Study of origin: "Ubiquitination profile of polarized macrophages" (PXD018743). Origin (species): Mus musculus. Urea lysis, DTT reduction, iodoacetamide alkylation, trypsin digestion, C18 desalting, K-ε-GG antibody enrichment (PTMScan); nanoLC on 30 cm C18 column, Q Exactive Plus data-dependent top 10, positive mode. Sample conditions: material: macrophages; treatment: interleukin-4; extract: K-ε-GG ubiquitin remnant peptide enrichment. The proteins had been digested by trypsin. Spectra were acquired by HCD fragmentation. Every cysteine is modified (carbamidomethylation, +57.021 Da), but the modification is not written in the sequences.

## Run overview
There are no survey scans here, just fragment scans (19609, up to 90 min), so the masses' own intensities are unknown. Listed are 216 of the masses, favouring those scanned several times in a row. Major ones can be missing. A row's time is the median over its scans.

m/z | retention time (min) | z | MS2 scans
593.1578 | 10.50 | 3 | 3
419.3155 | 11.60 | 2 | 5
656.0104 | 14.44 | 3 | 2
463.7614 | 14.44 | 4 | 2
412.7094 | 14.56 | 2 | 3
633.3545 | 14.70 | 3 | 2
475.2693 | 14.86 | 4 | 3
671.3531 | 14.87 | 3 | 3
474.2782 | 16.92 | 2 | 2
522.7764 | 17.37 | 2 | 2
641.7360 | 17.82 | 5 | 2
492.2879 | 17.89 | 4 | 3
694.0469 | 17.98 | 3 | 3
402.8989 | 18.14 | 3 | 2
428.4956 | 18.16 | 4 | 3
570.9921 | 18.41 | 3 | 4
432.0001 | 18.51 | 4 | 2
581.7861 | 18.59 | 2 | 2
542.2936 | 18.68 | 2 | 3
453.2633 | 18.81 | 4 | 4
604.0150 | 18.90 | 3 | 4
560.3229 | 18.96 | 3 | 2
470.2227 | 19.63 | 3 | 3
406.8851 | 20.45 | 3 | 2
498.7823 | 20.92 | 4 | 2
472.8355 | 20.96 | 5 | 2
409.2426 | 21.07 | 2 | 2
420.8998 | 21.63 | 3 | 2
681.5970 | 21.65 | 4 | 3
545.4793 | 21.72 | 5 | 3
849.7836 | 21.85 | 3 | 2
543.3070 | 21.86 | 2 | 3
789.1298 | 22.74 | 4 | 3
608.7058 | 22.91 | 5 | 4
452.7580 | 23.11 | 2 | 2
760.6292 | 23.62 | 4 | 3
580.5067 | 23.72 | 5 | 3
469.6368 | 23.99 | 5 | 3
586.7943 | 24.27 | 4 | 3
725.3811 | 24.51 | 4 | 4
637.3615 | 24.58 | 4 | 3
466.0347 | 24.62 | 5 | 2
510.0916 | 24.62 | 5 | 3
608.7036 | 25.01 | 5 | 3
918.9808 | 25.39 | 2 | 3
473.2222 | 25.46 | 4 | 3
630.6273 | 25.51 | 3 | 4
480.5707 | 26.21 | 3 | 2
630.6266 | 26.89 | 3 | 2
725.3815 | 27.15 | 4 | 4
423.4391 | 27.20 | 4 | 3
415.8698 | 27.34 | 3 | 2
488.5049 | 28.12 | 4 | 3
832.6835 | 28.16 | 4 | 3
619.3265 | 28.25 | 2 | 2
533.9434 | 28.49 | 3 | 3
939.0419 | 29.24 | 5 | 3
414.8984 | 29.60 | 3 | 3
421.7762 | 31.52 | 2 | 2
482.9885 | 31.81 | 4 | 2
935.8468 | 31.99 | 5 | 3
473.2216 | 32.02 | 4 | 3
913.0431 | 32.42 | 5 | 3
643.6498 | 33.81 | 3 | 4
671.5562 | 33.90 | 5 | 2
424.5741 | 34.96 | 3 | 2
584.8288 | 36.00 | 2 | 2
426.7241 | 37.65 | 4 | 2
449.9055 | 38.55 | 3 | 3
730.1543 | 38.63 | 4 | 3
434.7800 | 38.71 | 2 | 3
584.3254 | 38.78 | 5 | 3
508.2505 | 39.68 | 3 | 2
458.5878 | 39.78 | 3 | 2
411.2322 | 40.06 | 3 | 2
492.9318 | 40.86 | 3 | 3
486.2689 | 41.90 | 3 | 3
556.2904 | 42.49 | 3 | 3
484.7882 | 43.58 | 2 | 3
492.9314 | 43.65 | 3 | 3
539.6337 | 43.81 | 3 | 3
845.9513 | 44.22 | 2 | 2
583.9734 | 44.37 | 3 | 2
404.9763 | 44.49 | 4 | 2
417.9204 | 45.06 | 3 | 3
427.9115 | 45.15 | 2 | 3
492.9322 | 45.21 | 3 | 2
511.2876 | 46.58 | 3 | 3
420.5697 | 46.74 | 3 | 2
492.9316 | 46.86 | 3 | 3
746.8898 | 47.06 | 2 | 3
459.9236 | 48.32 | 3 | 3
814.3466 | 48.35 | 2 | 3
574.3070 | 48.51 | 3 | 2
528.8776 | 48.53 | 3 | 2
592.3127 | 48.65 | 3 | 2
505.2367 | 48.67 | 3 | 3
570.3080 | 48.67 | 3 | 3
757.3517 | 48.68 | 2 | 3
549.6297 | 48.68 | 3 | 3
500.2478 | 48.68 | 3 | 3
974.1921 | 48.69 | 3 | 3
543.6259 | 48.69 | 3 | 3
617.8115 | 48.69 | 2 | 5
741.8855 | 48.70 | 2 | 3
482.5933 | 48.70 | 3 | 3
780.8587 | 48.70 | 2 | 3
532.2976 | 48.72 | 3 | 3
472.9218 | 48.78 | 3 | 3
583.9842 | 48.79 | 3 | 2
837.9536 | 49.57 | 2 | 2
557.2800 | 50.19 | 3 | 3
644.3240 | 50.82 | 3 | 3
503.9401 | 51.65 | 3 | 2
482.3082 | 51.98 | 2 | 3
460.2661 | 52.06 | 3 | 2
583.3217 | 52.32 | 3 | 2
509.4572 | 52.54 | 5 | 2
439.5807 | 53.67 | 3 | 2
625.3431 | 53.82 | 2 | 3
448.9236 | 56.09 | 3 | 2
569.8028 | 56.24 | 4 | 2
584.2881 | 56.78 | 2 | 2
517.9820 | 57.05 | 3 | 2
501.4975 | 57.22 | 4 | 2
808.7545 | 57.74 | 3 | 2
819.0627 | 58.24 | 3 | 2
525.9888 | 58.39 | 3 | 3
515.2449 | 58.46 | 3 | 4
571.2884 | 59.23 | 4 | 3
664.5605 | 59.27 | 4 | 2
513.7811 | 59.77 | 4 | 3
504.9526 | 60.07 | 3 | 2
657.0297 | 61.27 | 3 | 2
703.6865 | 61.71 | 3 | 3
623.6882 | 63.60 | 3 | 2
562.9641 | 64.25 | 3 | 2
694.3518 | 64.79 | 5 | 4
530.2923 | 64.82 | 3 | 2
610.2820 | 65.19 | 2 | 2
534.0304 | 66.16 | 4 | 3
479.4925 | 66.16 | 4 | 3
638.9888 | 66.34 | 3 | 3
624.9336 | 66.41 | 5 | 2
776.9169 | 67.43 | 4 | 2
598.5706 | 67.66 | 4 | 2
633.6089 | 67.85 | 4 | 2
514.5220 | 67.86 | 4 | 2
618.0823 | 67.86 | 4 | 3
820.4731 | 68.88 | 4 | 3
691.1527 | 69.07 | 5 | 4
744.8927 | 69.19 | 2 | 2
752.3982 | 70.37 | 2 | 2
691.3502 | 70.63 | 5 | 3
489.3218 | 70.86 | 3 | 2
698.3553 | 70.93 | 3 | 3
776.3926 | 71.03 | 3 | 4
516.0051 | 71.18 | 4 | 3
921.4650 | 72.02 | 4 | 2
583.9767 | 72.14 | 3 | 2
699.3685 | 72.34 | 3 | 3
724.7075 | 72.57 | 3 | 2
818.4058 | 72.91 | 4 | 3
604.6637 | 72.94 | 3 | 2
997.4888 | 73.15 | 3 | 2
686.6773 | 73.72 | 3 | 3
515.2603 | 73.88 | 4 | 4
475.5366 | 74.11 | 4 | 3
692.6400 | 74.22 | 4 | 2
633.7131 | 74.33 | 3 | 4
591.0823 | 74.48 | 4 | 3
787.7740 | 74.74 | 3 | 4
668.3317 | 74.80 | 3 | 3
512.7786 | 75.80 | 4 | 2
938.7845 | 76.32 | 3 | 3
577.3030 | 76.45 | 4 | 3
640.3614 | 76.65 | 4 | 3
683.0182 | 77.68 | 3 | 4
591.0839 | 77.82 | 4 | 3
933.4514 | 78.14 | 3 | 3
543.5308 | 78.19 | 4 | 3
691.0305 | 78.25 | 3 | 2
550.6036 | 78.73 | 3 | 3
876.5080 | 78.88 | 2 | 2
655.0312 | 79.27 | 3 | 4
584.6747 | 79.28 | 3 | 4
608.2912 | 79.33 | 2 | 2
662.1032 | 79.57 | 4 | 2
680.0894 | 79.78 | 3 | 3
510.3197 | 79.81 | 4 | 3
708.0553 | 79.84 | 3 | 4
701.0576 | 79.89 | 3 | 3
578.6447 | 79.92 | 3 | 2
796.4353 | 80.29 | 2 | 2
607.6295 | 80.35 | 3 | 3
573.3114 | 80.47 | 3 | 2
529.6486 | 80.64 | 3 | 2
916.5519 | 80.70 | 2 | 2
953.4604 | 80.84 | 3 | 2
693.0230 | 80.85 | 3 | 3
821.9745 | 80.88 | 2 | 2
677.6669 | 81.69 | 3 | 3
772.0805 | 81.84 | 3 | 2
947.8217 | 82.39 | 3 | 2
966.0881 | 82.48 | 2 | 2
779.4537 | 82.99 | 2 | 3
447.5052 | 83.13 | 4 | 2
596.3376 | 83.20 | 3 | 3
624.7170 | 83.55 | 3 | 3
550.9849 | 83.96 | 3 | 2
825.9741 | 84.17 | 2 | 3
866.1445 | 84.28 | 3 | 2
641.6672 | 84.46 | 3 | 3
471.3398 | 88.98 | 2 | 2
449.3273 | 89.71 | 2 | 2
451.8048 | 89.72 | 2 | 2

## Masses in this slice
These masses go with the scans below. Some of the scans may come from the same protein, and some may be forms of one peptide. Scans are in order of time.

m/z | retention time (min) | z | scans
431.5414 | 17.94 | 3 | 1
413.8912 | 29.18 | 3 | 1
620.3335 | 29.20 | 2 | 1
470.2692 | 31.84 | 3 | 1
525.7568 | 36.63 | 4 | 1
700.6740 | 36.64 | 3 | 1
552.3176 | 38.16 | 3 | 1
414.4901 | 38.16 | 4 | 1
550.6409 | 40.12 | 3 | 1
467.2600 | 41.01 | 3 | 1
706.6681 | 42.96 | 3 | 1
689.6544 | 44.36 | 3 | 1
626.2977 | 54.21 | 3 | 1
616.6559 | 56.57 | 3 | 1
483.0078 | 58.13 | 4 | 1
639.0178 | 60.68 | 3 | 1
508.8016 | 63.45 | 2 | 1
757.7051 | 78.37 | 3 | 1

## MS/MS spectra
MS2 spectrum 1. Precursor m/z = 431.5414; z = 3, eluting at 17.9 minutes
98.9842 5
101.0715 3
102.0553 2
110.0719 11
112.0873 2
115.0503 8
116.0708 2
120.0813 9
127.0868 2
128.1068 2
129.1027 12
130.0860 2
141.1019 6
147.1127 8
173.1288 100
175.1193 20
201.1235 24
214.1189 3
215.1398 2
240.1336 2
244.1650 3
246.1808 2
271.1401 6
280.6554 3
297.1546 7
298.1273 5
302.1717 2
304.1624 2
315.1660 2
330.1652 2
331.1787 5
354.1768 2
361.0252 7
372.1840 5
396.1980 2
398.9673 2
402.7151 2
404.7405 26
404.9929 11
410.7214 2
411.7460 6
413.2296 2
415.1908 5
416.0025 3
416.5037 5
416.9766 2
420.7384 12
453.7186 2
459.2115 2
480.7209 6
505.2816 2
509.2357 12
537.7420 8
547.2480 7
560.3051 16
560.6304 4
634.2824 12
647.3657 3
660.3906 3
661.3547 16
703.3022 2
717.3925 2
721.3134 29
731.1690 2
Proposed sequence: SLEK(+114.04)SSDQER (0.95)
Peak identities:
ion	m/z
immonium Q	101.0715
immonium E	102.0553
immonium R-17	112.0873
a2	173.1288
y1	175.1193
b2	201.1235
a3	302.1717
y2	304.1624
b3	330.1652
y3-17	415.1908
y8-18^2	537.7420
y4	547.2480
y5	634.2824
y6-18	703.3022
y6	721.3134

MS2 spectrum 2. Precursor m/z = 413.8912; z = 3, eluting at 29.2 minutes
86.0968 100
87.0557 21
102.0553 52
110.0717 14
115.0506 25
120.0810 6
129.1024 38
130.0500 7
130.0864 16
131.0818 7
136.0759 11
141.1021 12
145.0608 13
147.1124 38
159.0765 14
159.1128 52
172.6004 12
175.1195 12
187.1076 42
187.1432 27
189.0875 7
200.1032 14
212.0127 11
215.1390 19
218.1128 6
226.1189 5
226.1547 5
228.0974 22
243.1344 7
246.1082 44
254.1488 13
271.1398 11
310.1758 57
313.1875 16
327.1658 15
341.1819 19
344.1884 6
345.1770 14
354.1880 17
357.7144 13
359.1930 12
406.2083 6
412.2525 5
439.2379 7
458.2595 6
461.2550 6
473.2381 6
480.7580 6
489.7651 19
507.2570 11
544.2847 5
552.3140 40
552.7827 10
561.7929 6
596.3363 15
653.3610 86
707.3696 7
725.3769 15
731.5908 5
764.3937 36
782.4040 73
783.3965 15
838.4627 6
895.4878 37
Proposed sequence: VSGTLETK(+114.04)YK (0.99)
Peak identities:
ion	m/z
immonium L/I	86.0968
immonium E	102.0553
y1-18	129.1024
y1-17	130.0864
int. GT-28	131.0818
immonium Y	136.0759
int. SG	145.0608
y1	147.1124
int. GT	159.0765
a2	159.1128
b2	187.1076
int. TL-28	187.1432
int. TL	215.1390
b3-18	226.1189
int. SGT-18	228.0974
int. LE	243.1344
int. SGT	246.1082
y2	310.1758
b4-18	327.1658
b4	345.1770
int. SGTL	359.1930
int. K(+114.04)Y	406.2083
y6-18^2	439.2379
b5	458.2595
int. ETK(+114.04)	473.2381
y7-18^2	489.7651
int. TK(+114.04)Y	507.2570
y3	552.3140
y9-18^2	561.7929
y4	653.3610
y5-18	764.3937
y5	782.4040
y6	895.4878

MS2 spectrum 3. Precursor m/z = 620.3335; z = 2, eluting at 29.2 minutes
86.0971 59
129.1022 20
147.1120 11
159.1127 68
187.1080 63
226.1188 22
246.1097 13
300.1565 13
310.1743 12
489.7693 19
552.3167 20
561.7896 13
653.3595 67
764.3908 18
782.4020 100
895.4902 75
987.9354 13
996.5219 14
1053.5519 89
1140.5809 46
The same neutral mass as scan 2, in a different charge state and at about the same time. The peaks in common include scan 2's b2, y1, y2, y3, y4, y5 and y6.
Proposed sequence: VSGTLETK(+114.04)YK (0.99)
Peak identities:
ion	m/z
immonium L/I	86.0971
y1-18	129.1022
y1	147.1120
a2	159.1127
b2	187.1080
b3-18	226.1188
int. SGT	246.1097
y2	310.1743
y7-18^2	489.7693
y3	552.3167
y9-18^2	561.7896
y4	653.3595
y5-18	764.3908
y5	782.4020
y6	895.4902
y7	996.5219
y8	1053.5519
y9	1140.5809

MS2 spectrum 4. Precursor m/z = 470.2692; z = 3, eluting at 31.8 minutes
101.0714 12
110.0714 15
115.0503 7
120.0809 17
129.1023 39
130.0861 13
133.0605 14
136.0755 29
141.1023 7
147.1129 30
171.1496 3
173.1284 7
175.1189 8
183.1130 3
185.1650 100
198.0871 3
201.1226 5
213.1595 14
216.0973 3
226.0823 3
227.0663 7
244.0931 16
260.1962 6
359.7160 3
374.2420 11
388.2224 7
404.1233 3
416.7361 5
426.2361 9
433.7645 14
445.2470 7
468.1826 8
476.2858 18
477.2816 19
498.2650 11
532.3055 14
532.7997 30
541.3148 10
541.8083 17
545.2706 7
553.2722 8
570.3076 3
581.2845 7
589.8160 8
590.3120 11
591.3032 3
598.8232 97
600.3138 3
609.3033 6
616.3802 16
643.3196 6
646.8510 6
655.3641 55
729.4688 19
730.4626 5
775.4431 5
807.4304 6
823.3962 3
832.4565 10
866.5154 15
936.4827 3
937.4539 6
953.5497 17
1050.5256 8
Proposed sequence: VIN(+0.98)QSHLK(+114.04)NLK (0.80); alternatively VINQ(+0.98)SHLK(+114.04)NLK (0.10)
Peak identities under the best match:
ion	m/z
immonium Q	101.0714
immonium H	110.0714
y1-18	129.1023
y1-17	130.0861
y1	147.1129
a2	185.1650
int. QS-18	198.0871
b2	213.1595
int. QS	216.0973
int. N(+0.98)Q	244.0931
y2	260.1962
y3	374.2420
y6^2	433.7645
int. N(+0.98)QSH	468.1826
y7^2	477.2816
y8-18^2	532.3055
y8-17^2	532.7997
y8^2	541.3148
y9-18^2	589.8160
y9-17^2	590.3120
y9^2	598.8232
y4	616.3802
y10-17^2	646.8510
y10^2	655.3641
y5	729.4688
y6	866.5154
y7	953.5497

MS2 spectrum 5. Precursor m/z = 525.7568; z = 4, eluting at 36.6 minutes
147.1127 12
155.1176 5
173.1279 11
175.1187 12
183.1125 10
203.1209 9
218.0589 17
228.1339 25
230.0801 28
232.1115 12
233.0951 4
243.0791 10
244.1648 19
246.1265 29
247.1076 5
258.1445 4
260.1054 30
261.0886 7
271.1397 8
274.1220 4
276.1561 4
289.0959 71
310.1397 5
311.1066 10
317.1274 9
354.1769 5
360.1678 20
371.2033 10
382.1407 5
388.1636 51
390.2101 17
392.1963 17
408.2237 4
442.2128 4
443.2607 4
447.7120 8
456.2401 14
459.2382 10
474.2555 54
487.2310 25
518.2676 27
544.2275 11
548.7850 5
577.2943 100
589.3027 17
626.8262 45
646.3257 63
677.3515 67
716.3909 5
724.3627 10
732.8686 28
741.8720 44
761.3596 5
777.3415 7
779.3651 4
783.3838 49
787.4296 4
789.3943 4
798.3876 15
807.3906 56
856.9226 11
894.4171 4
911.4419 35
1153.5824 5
Proposed sequence: VCGAVMETVK(+114.04)QHGAGAGGTR (0.99)
Peak identities:
ion	m/z
y1	175.1187
int. CG	218.0589
int. GAV	228.1339
a2	232.1115
int. ME-28	233.0951
int. ME-18	243.0791
b2	260.1054
int. ME	261.0886
int. CGA	289.0959
b3	317.1274
a4	360.1678
int. K(+114.04)Q	371.2033
b4	388.1636
y4	390.2101
y9^2	392.1963
int. TVK(+114.04)	443.2607
y10-17^2	447.7120
a5	459.2382
b5	487.2310
y6	518.2676
y11^2	577.2943
y7	589.3027
y12^2	626.8262
y8	646.3257
y13^2	677.3515
y14-18^2	732.8686
y14^2	741.8720
y9	783.3838
y15-18^2	798.3876
y15^2	807.3906
y16^2	856.9226
y10-17	894.4171
y10	911.4419
y11	1153.5824

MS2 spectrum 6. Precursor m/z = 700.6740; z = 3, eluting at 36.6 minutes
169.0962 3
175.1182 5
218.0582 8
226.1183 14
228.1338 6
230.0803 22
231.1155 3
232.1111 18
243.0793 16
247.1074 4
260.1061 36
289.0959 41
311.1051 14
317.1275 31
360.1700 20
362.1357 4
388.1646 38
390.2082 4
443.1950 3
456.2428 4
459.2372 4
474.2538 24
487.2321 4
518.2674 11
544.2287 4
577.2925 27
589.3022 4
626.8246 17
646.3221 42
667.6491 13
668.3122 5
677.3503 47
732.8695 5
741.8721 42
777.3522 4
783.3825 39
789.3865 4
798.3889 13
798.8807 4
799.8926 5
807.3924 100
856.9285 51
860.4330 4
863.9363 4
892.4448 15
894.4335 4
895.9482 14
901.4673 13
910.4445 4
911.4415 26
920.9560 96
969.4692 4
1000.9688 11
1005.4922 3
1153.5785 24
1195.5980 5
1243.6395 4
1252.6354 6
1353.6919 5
The same neutral mass as scan 5, at another charge and at about the same time. Shared peaks include scan 5's y10, y11, y11^2, y12^2, y13^2, y14^2, y15^2 and y16^2.
Proposed sequence: VCGAVMETVK(+114.04)QHGAGAGGTR (0.99)
Peak identities:
ion	m/z
y1	175.1182
int. CG	218.0582
int. GAV	228.1338
int. VM	231.1155
a2	232.1111
b2	260.1061
int. CGA	289.0959
b3	317.1275
a4	360.1700
int. MET	362.1357
b4	388.1646
y4	390.2082
a5	459.2372
b5	487.2321
y6	518.2674
y11^2	577.2925
y7	589.3022
y12^2	626.8246
y8	646.3221
y19^3	667.6491
y13^2	677.3503
y14-18^2	732.8695
y14^2	741.8721
y9	783.3825
y15-18^2	798.3889
y15-17^2	798.8807
y15^2	807.3924
y16^2	856.9285
y17^2	892.4448
y10	911.4415
y18^2	920.9560
y19^2	1000.9688
y11	1153.5785
y12	1252.6354
y13	1353.6919

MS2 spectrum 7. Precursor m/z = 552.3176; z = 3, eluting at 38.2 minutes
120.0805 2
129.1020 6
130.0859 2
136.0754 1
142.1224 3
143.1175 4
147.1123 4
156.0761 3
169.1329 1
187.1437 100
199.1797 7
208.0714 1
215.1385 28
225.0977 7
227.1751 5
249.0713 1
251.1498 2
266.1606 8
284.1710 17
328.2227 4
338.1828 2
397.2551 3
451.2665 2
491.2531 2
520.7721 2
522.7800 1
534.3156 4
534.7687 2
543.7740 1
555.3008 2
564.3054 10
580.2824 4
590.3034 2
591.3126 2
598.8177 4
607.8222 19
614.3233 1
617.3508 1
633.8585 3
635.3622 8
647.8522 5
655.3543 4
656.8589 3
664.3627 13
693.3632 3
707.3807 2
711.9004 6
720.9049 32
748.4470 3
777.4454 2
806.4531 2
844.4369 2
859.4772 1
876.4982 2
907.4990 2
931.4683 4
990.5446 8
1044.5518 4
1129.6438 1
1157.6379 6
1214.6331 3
Proposed sequence: TLLLSHNQITHIHK (0.99)
Peak identities:
ion	m/z
y1-18	129.1020
y1-17	130.0859
y1	147.1123
a2	187.1437
int. LL-28	199.1797
b2	215.1385
int. SH	225.0977
int. LL	227.1751
int. HI	251.1498
y2-18	266.1606
y2	284.1710
b3	328.2227
int. LSH	338.1828
y3	397.2551
int. LLSH	451.2665
y4	534.3156
y9-18^2	555.3008
y9^2	564.3054
y10-18^2	598.8177
y10^2	607.8222
y5-18	617.3508
y5	635.3622
y11-18^2	655.3543
y11^2	664.3627
y12-18^2	711.9004
y12^2	720.9049
y6	748.4470
y13^2	777.4454
y7-17	859.4772
y7	876.4982
b8	907.4990
y8	990.5446
y10	1214.6331

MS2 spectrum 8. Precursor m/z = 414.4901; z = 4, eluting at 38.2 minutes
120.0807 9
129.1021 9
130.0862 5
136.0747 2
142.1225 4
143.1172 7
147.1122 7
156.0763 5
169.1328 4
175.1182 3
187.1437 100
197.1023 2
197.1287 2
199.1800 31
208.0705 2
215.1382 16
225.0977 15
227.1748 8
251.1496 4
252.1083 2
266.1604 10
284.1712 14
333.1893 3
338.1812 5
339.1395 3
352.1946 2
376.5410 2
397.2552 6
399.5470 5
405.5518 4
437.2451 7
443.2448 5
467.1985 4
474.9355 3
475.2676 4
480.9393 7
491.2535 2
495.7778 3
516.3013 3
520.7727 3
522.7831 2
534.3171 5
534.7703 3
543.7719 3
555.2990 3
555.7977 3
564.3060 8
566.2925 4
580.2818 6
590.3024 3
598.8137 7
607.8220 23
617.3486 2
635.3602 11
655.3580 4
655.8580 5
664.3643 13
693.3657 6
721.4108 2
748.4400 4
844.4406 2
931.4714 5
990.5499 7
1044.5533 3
Same neutral mass as scan 7, at another charge and at about the same time. Shared peaks include that scan's y3, y4, y5, y6, y8, y9^2, y10^2 and y11^2.
Proposed sequence: TLLLSHNQITHIHK (0.99)
Peak identities:
ion	m/z
y1-18	129.1021
y1-17	130.0862
y1	147.1122
a2	187.1437
int. SH-28	197.1023
b2-18	197.1287
int. LL-28	199.1800
b2	215.1382
int. SH	225.0977
int. LL	227.1748
int. HI	251.1496
int. HN	252.1083
y2-18	266.1604
y2	284.1712
int. LSH	338.1812
int. SHN	339.1395
int. ITH	352.1946
y9^3	376.5410
y3	397.2552
y10^3	405.5518
y11^3	443.2448
int. SHNQ	467.1985
y12^3	480.9393
y8^2	495.7778
y4-18	516.3013
y4	534.3171
y9-18^2	555.2990
y9-17^2	555.7977
y9^2	564.3060
y10-18^2	598.8137
y10^2	607.8220
y5-18	617.3486
y5	635.3602
y11-18^2	655.3580
y11-17^2	655.8580
y11^2	664.3643
y6	748.4400
y8	990.5499

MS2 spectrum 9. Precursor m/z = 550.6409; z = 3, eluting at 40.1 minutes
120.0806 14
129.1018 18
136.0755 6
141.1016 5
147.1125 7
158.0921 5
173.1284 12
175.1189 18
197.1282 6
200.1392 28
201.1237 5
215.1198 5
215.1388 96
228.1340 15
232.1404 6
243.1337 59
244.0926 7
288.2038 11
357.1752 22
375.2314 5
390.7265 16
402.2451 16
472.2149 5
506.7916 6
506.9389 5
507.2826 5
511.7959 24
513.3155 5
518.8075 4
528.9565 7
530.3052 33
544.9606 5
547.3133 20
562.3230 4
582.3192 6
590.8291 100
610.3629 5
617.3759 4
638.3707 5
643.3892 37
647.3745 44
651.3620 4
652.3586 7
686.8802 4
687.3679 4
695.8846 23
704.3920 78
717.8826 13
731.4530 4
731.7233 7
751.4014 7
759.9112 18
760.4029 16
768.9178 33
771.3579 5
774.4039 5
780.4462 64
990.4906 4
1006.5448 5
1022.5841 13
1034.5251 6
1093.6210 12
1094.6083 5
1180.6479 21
Proposed sequence: LENLSAK(+114.04)HLQNLR (0.99)
Peak identities:
ion	m/z
y1-17	158.0921
int. LS-28	173.1284
y1	175.1189
int. NL-28	200.1392
int. LS	201.1237
a2	215.1388
int. NL	228.1340
b2	243.1337
int. EN	244.0926
y2	288.2038
b3	357.1752
y6^2	390.7265
y3	402.2451
y7^2	511.7959
y4	530.3052
precursor-17^3	544.9606
y8^2	547.3133
y9-17^2	582.3192
y9^2	590.8291
y10-18^2	638.3707
y5	643.3892
y10^2	647.3745
y11-17^2	695.8846
y11^2	704.3920
y12-18^2	759.9112
y12-17^2	760.4029
y12^2	768.9178
y6	780.4462
b8-17	990.4906
y7	1022.5841
y8	1093.6210
y9	1180.6479

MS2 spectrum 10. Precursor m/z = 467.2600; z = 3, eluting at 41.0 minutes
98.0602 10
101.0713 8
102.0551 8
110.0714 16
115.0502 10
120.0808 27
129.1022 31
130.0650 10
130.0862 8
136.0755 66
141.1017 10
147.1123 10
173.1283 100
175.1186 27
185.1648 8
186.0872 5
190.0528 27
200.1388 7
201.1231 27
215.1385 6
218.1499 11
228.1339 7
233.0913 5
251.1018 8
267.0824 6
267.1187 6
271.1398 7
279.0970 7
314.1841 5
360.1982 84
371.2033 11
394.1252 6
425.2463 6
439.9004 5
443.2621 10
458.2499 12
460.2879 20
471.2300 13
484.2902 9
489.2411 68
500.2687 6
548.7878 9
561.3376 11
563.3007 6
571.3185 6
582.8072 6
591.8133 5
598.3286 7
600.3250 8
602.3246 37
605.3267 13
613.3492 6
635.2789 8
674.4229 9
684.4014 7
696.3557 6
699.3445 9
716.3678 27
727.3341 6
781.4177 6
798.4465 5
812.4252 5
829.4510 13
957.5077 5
Proposed sequence: SLK(+114.04)QLNLEGQR (0.99)
Peak identities:
ion	m/z
immonium Q	101.0713
immonium E	102.0551
a2	173.1283
y1	175.1186
int. GQ	186.0872
int. LN-28	200.1388
b2	201.1231
int. LN	228.1339
y3	360.1982
int. K(+114.04)Q	371.2033
b3-18	425.2463
b3	443.2621
y4-18	471.2300
int. LK(+114.04)Q	484.2902
y4	489.2411
b4	571.3185
y9-17^2	591.8133
int. K(+114.04)QLN	598.3286
y9^2	600.3250
y5	602.3246
b5	684.4014
y6-17	699.3445
y6	716.3678
b6-17	781.4177
b6	798.4465
y7-17	812.4252
y7	829.4510
y8	957.5077

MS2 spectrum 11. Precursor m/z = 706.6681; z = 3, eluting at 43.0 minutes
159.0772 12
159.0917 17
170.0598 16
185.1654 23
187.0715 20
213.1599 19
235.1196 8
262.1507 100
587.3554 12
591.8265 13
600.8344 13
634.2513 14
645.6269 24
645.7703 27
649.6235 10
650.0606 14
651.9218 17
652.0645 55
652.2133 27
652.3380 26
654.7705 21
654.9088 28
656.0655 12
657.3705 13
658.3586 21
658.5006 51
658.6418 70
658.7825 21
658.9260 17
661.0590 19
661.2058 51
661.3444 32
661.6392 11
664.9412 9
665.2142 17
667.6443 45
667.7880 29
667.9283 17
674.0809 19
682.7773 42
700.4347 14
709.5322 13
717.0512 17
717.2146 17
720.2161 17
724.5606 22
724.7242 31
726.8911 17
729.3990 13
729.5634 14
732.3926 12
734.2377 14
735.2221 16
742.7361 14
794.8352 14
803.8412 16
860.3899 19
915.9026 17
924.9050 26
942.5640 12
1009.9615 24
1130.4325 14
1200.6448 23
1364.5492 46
Proposed sequence: VGLELK(+114.04)PHSSAECNFCR (0.90)
Peak identities:
ion	m/z
y10^2	634.2513
y11^2	682.7773
y12-18^2	794.8352
y12^2	803.8412
y13^2	860.3899
y14-18^2	915.9026
y14^2	924.9050
y16^2	1009.9615
y9	1130.4325
y11	1364.5492

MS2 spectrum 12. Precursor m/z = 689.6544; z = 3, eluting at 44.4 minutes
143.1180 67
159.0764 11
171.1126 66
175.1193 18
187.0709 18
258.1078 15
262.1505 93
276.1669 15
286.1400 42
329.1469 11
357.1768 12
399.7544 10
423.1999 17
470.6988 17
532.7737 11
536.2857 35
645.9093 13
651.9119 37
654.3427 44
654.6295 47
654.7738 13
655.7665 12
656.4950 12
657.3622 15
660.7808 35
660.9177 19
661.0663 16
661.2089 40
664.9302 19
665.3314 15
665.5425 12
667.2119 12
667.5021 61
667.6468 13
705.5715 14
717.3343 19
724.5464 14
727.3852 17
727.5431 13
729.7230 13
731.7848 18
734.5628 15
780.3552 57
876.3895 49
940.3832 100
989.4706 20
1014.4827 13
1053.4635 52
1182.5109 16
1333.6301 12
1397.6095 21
Proposed sequence: VADAAK(+114.04)NTEICDELM(+15.99)TR (0.99)
Peak identities:
ion	m/z
a2	143.1180
int. AD-28	159.0764
b2	171.1126
y1	175.1193
int. AD	187.0709
int. ADA	258.1078
y2	276.1669
b3	286.1400
int. ADAA	329.1469
b4	357.1768
y3	423.1999
y7^2	470.6988
y4	536.2857
y5	665.3314
y6	780.3552
y7-64	876.3895
y7	940.3832
y8-64	989.4706
b9	1014.4827
y8	1053.4635
y9	1182.5109
y11	1397.6095

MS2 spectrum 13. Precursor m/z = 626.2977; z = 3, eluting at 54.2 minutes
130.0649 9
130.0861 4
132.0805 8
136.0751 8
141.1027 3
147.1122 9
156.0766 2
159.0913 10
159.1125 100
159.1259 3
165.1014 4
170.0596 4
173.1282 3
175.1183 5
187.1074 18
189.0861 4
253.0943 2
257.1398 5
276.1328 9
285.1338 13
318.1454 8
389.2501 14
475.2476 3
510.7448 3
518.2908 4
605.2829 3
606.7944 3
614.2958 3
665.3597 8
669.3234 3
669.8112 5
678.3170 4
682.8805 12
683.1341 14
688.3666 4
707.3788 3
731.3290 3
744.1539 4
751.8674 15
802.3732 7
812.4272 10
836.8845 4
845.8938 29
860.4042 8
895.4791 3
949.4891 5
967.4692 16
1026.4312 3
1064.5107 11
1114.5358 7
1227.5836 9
Proposed sequence: SVSTFQYDHFFEK(+114.04)K (0.99)
Peak identities:
ion	m/z
y1-17	130.0861
immonium Y	136.0751
y1	147.1122
a2	159.1125
b2	187.1074
int. ST	189.0861
int. DH	253.0943
int. HF-28	257.1398
int. FQ	276.1328
int. HF	285.1338
y2	389.2501
y6^2	475.2476
y3	518.2908
y8-18^2	605.2829
y8^2	614.2958
y4	665.3597
y9-18^2	669.3234
y9-17^2	669.8112
y9^2	678.3170
y11^2	802.3732
y5	812.4272
y12-18^2	836.8845
y12^2	845.8938
y6	949.4891
y7	1064.5107
y8	1227.5836

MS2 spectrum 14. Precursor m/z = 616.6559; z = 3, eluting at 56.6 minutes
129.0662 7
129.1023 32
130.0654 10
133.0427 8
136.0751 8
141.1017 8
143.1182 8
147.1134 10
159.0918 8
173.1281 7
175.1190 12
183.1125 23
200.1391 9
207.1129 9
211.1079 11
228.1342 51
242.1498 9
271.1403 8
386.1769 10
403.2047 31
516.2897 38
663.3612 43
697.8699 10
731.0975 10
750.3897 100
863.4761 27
Proposed sequence: LNLNK(+114.04)CQLSFINNR (0.99)
Peak identities:
ion	m/z
immonium C(cam)	133.0427
y1	175.1190
a2	200.1391
b2-17	211.1079
b2	228.1342
int. QL	242.1498
y3-17	386.1769
y3	403.2047
y4	516.2897
y5	663.3612
y6	750.3897
y7	863.4761

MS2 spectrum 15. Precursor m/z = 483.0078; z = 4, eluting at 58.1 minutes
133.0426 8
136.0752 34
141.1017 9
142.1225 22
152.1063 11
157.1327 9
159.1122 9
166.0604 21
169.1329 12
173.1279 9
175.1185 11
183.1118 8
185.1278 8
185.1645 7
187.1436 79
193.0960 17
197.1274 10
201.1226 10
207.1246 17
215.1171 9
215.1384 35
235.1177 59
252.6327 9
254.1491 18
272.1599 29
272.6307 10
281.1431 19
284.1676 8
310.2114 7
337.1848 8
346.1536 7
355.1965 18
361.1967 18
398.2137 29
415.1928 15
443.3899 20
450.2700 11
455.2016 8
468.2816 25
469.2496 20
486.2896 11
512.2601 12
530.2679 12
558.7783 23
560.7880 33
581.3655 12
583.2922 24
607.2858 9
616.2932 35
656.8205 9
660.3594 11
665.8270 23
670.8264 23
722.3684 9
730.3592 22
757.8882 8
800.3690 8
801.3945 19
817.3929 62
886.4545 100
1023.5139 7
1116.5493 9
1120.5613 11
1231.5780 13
Proposed sequence: LTLSALVDGK(+114.04)SFNAGGHK (0.99)
Peak identities:
ion	m/z
int. AL-28	157.1327
int. LS-28	173.1279
int. LS-18	183.1118
int. AL	185.1278
a2	187.1436
b2-18	197.1274
int. LS	201.1226
b2	215.1384
int. LSA-18	254.1491
int. LSA	272.1599
y2	284.1676
b3-18	310.2114
y4	398.2137
int. DGK(+114.04)	415.1928
b5-18	468.2816
y5	469.2496
b5	486.2896
y9^2	530.2679
y10^2	558.7783
b6-18	581.3655
y6	583.2922
y11-18^2	607.2858
y11^2	616.2932
y12-18^2	656.8205
y12^2	665.8270
y13^2	722.3684
y7	730.3592
y14^2	757.8882
y8-17	800.3690
y15^2	801.3945
y8	817.3929
y10	1116.5493
y11	1231.5780

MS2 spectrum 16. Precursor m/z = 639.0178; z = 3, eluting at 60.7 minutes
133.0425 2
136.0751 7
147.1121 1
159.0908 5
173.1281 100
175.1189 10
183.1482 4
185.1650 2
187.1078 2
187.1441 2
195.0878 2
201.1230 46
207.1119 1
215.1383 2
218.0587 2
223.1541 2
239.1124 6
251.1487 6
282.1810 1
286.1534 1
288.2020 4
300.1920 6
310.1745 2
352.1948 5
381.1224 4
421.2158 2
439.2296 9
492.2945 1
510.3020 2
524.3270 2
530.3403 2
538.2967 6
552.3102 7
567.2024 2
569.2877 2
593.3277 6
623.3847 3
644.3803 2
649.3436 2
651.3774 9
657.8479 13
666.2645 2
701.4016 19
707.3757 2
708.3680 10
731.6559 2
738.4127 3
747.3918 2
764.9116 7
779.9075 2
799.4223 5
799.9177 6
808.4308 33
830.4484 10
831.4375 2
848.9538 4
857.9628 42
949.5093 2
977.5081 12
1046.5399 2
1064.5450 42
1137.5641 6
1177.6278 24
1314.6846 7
Proposed sequence: SLVSLTHLSFEGNK(+114.04)LR (0.99)
Peak identities:
ion	m/z
a2	173.1281
y1	175.1189
int. VS	187.1078
int. LT-28	187.1441
b2	201.1230
int. LT	215.1383
int. HL-28	223.1541
int. TH	239.1124
int. HL	251.1487
b3-18	282.1810
y2	288.2020
b3	300.1920
int. LTH	352.1948
int. SLTH	439.2296
y3	530.3403
y4	644.3803
y10^2	657.8479
y5	701.4016
y11^2	708.3680
b7	738.4127
y12^2	764.9116
y13-18^2	799.4223
y13-17^2	799.9177
y13^2	808.4308
y6	830.4484
y14-18^2	848.9538
y14^2	857.9628
y7	977.5081
y8-18	1046.5399
y8	1064.5450
y9	1177.6278
y10	1314.6846

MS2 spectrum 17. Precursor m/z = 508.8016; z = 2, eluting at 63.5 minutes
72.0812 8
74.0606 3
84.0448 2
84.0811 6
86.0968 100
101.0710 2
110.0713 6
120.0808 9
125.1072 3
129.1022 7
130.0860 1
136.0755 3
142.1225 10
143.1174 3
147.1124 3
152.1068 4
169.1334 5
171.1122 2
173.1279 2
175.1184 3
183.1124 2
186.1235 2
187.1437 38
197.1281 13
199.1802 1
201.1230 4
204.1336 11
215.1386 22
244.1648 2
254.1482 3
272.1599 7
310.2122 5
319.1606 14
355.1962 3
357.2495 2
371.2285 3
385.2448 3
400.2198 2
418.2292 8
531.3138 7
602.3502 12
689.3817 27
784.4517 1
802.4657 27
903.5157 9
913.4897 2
Compared with scan 15, the neutral mass is about 912.41 Da lighter. The peaks in common include scan 15's b2. Shifted by that mass: that scan's y10 to 204.1336 (y2 here), y11 to 319.1606 (y3 here).
Proposed sequence: LTLSALVDGK (0.99)
Peak identities:
ion	m/z
immonium V	72.0812
immonium T	74.0606
immonium K-17	84.0811
immonium L/I	86.0968
y1-18	129.1022
y1-17	130.0860
y1	147.1124
int. LS-28	173.1279
int. LS-18	183.1124
y2-18	186.1235
a2	187.1437
b2-18	197.1281
int. LS	201.1230
y2	204.1336
b2	215.1386
int. LSA-18	254.1482
int. LSA	272.1599
b3-18	310.2122
y3	319.1606
int. SALV	371.2285
int. LSAL	385.2448
y4-18	400.2198
y4	418.2292
y5	531.3138
y6	602.3502
y7	689.3817
y8-18	784.4517
y8	802.4657
y9	903.5157

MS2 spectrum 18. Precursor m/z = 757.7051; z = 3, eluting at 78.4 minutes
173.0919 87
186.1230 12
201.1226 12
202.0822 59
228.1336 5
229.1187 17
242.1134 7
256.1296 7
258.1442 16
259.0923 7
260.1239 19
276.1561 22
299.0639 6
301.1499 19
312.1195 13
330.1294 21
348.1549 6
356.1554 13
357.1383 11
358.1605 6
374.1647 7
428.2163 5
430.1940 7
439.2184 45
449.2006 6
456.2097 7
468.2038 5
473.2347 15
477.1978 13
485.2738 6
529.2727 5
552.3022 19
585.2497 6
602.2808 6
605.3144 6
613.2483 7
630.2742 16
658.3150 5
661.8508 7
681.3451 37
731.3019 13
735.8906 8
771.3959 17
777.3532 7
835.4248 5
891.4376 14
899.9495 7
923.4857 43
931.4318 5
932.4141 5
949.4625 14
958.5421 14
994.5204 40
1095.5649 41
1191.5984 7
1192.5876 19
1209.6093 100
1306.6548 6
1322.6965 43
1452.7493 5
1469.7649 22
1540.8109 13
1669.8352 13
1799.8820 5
Proposed sequence: TASNVEEAFINTAK(+114.04)EIYEK (0.90)
Peak identities:
ion	m/z
b2	173.0919
int. VE-28	201.1226
int. SN	202.0822
int. IN	228.1336
int. VE	229.1187
b3-18	242.1134
y2-18	258.1442
int. EE	259.0923
b3	260.1239
y2	276.1561
int. SNV	301.1499
int. EEA-18	312.1195
int. EEA	330.1294
int. EAF	348.1549
b4-18	356.1554
b4-17	357.1383
int. VEE	358.1605
b4	374.1647
int. SNVE	430.1940
y3	439.2184
b5-17	456.2097
b5	473.2347
int. EEAF	477.1978
int. K(+114.04)EI	485.2738
int. NTAK(+114.04)	529.2727
y4	552.3022
b6-17	585.2497
b6	602.2808
y9^2	605.3144
y10^2	661.8508
y5	681.3451
y13^2	835.4248
y14-17^2	891.4376
y14^2	899.9495
y6	923.4857
y7	994.5204
y8	1095.5649
y9-18	1191.5984
y9-17	1192.5876
y9	1209.6093
y10	1322.6965
y11-17	1452.7493
y11	1469.7649
y12	1540.8109
y13	1669.8352

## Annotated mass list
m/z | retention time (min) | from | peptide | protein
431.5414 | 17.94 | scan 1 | SLEK(+114.04)SSDQER | Nup133
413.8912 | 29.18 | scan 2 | VSGTLETK(+114.04)YK | Vdac2
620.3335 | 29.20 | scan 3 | VSGTLETK(+114.04)YK | Vdac2
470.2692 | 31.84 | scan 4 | VIN(+0.98)QSHLK(+114.04)NLK (uncertain) | Tlr13
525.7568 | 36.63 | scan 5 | VCGAVMETVK(+114.04)QHGAGAGGTR | Alas1
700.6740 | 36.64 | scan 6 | VCGAVMETVK(+114.04)QHGAGAGGTR | Alas1
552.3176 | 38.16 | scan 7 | TLLLSHNQITHIHK | Tlr13
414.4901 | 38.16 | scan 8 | TLLLSHNQITHIHK | Tlr13
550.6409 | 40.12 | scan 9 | LENLSAK(+114.04)HLQNLR | Tlr13
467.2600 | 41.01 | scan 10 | SLK(+114.04)QLNLEGQR | Tlr13
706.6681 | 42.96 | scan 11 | VGLELK(+114.04)PHSSAECNFCR | Alas1
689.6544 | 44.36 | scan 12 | VADAAK(+114.04)NTEICDELM(+15.99)TR | Alas1
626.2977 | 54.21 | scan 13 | SVSTFQYDHFFEK(+114.04)K | Alas1
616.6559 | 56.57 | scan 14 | LNLNK(+114.04)CQLSFINNR | Tlr13
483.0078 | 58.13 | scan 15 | LTLSALVDGK(+114.04)SFNAGGHK | Vdac2
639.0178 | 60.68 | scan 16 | SLVSLTHLSFEGNK(+114.04)LR | Tlr13
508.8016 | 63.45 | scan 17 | LTLSALVDGK | Vdac2
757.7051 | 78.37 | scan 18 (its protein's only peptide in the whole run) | TASNVEEAFINTAK(+114.04)EIYEK | Rab2a (rests on one peptide)

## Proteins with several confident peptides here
- Scans 2, 3, 15 and 17: 3 peptides of Non-selective voltage-gated ion channel VDAC2 (Vdac2, Q60930). These scans cover residues 66-75 and 269-286 of its 295 residues.
- Scans 4, 7, 8, 9, 10, 14 and 16: 6 peptides of Toll-like receptor 13 (Tlr13, Q6R5N8). These scans cover residues 178-191, 245-260, 308-320, 401-414, 594-604 and 709-719 of its 991 residues.
- Scans 5, 6, 11, 12 and 13: 4 peptides of 5-aminolevulinate synthase, non-specific, mitochondrial (Alas1, Q8VC19). These scans cover residues 195-208, 264-283, 536-552 and 599-615 of its 642 residues.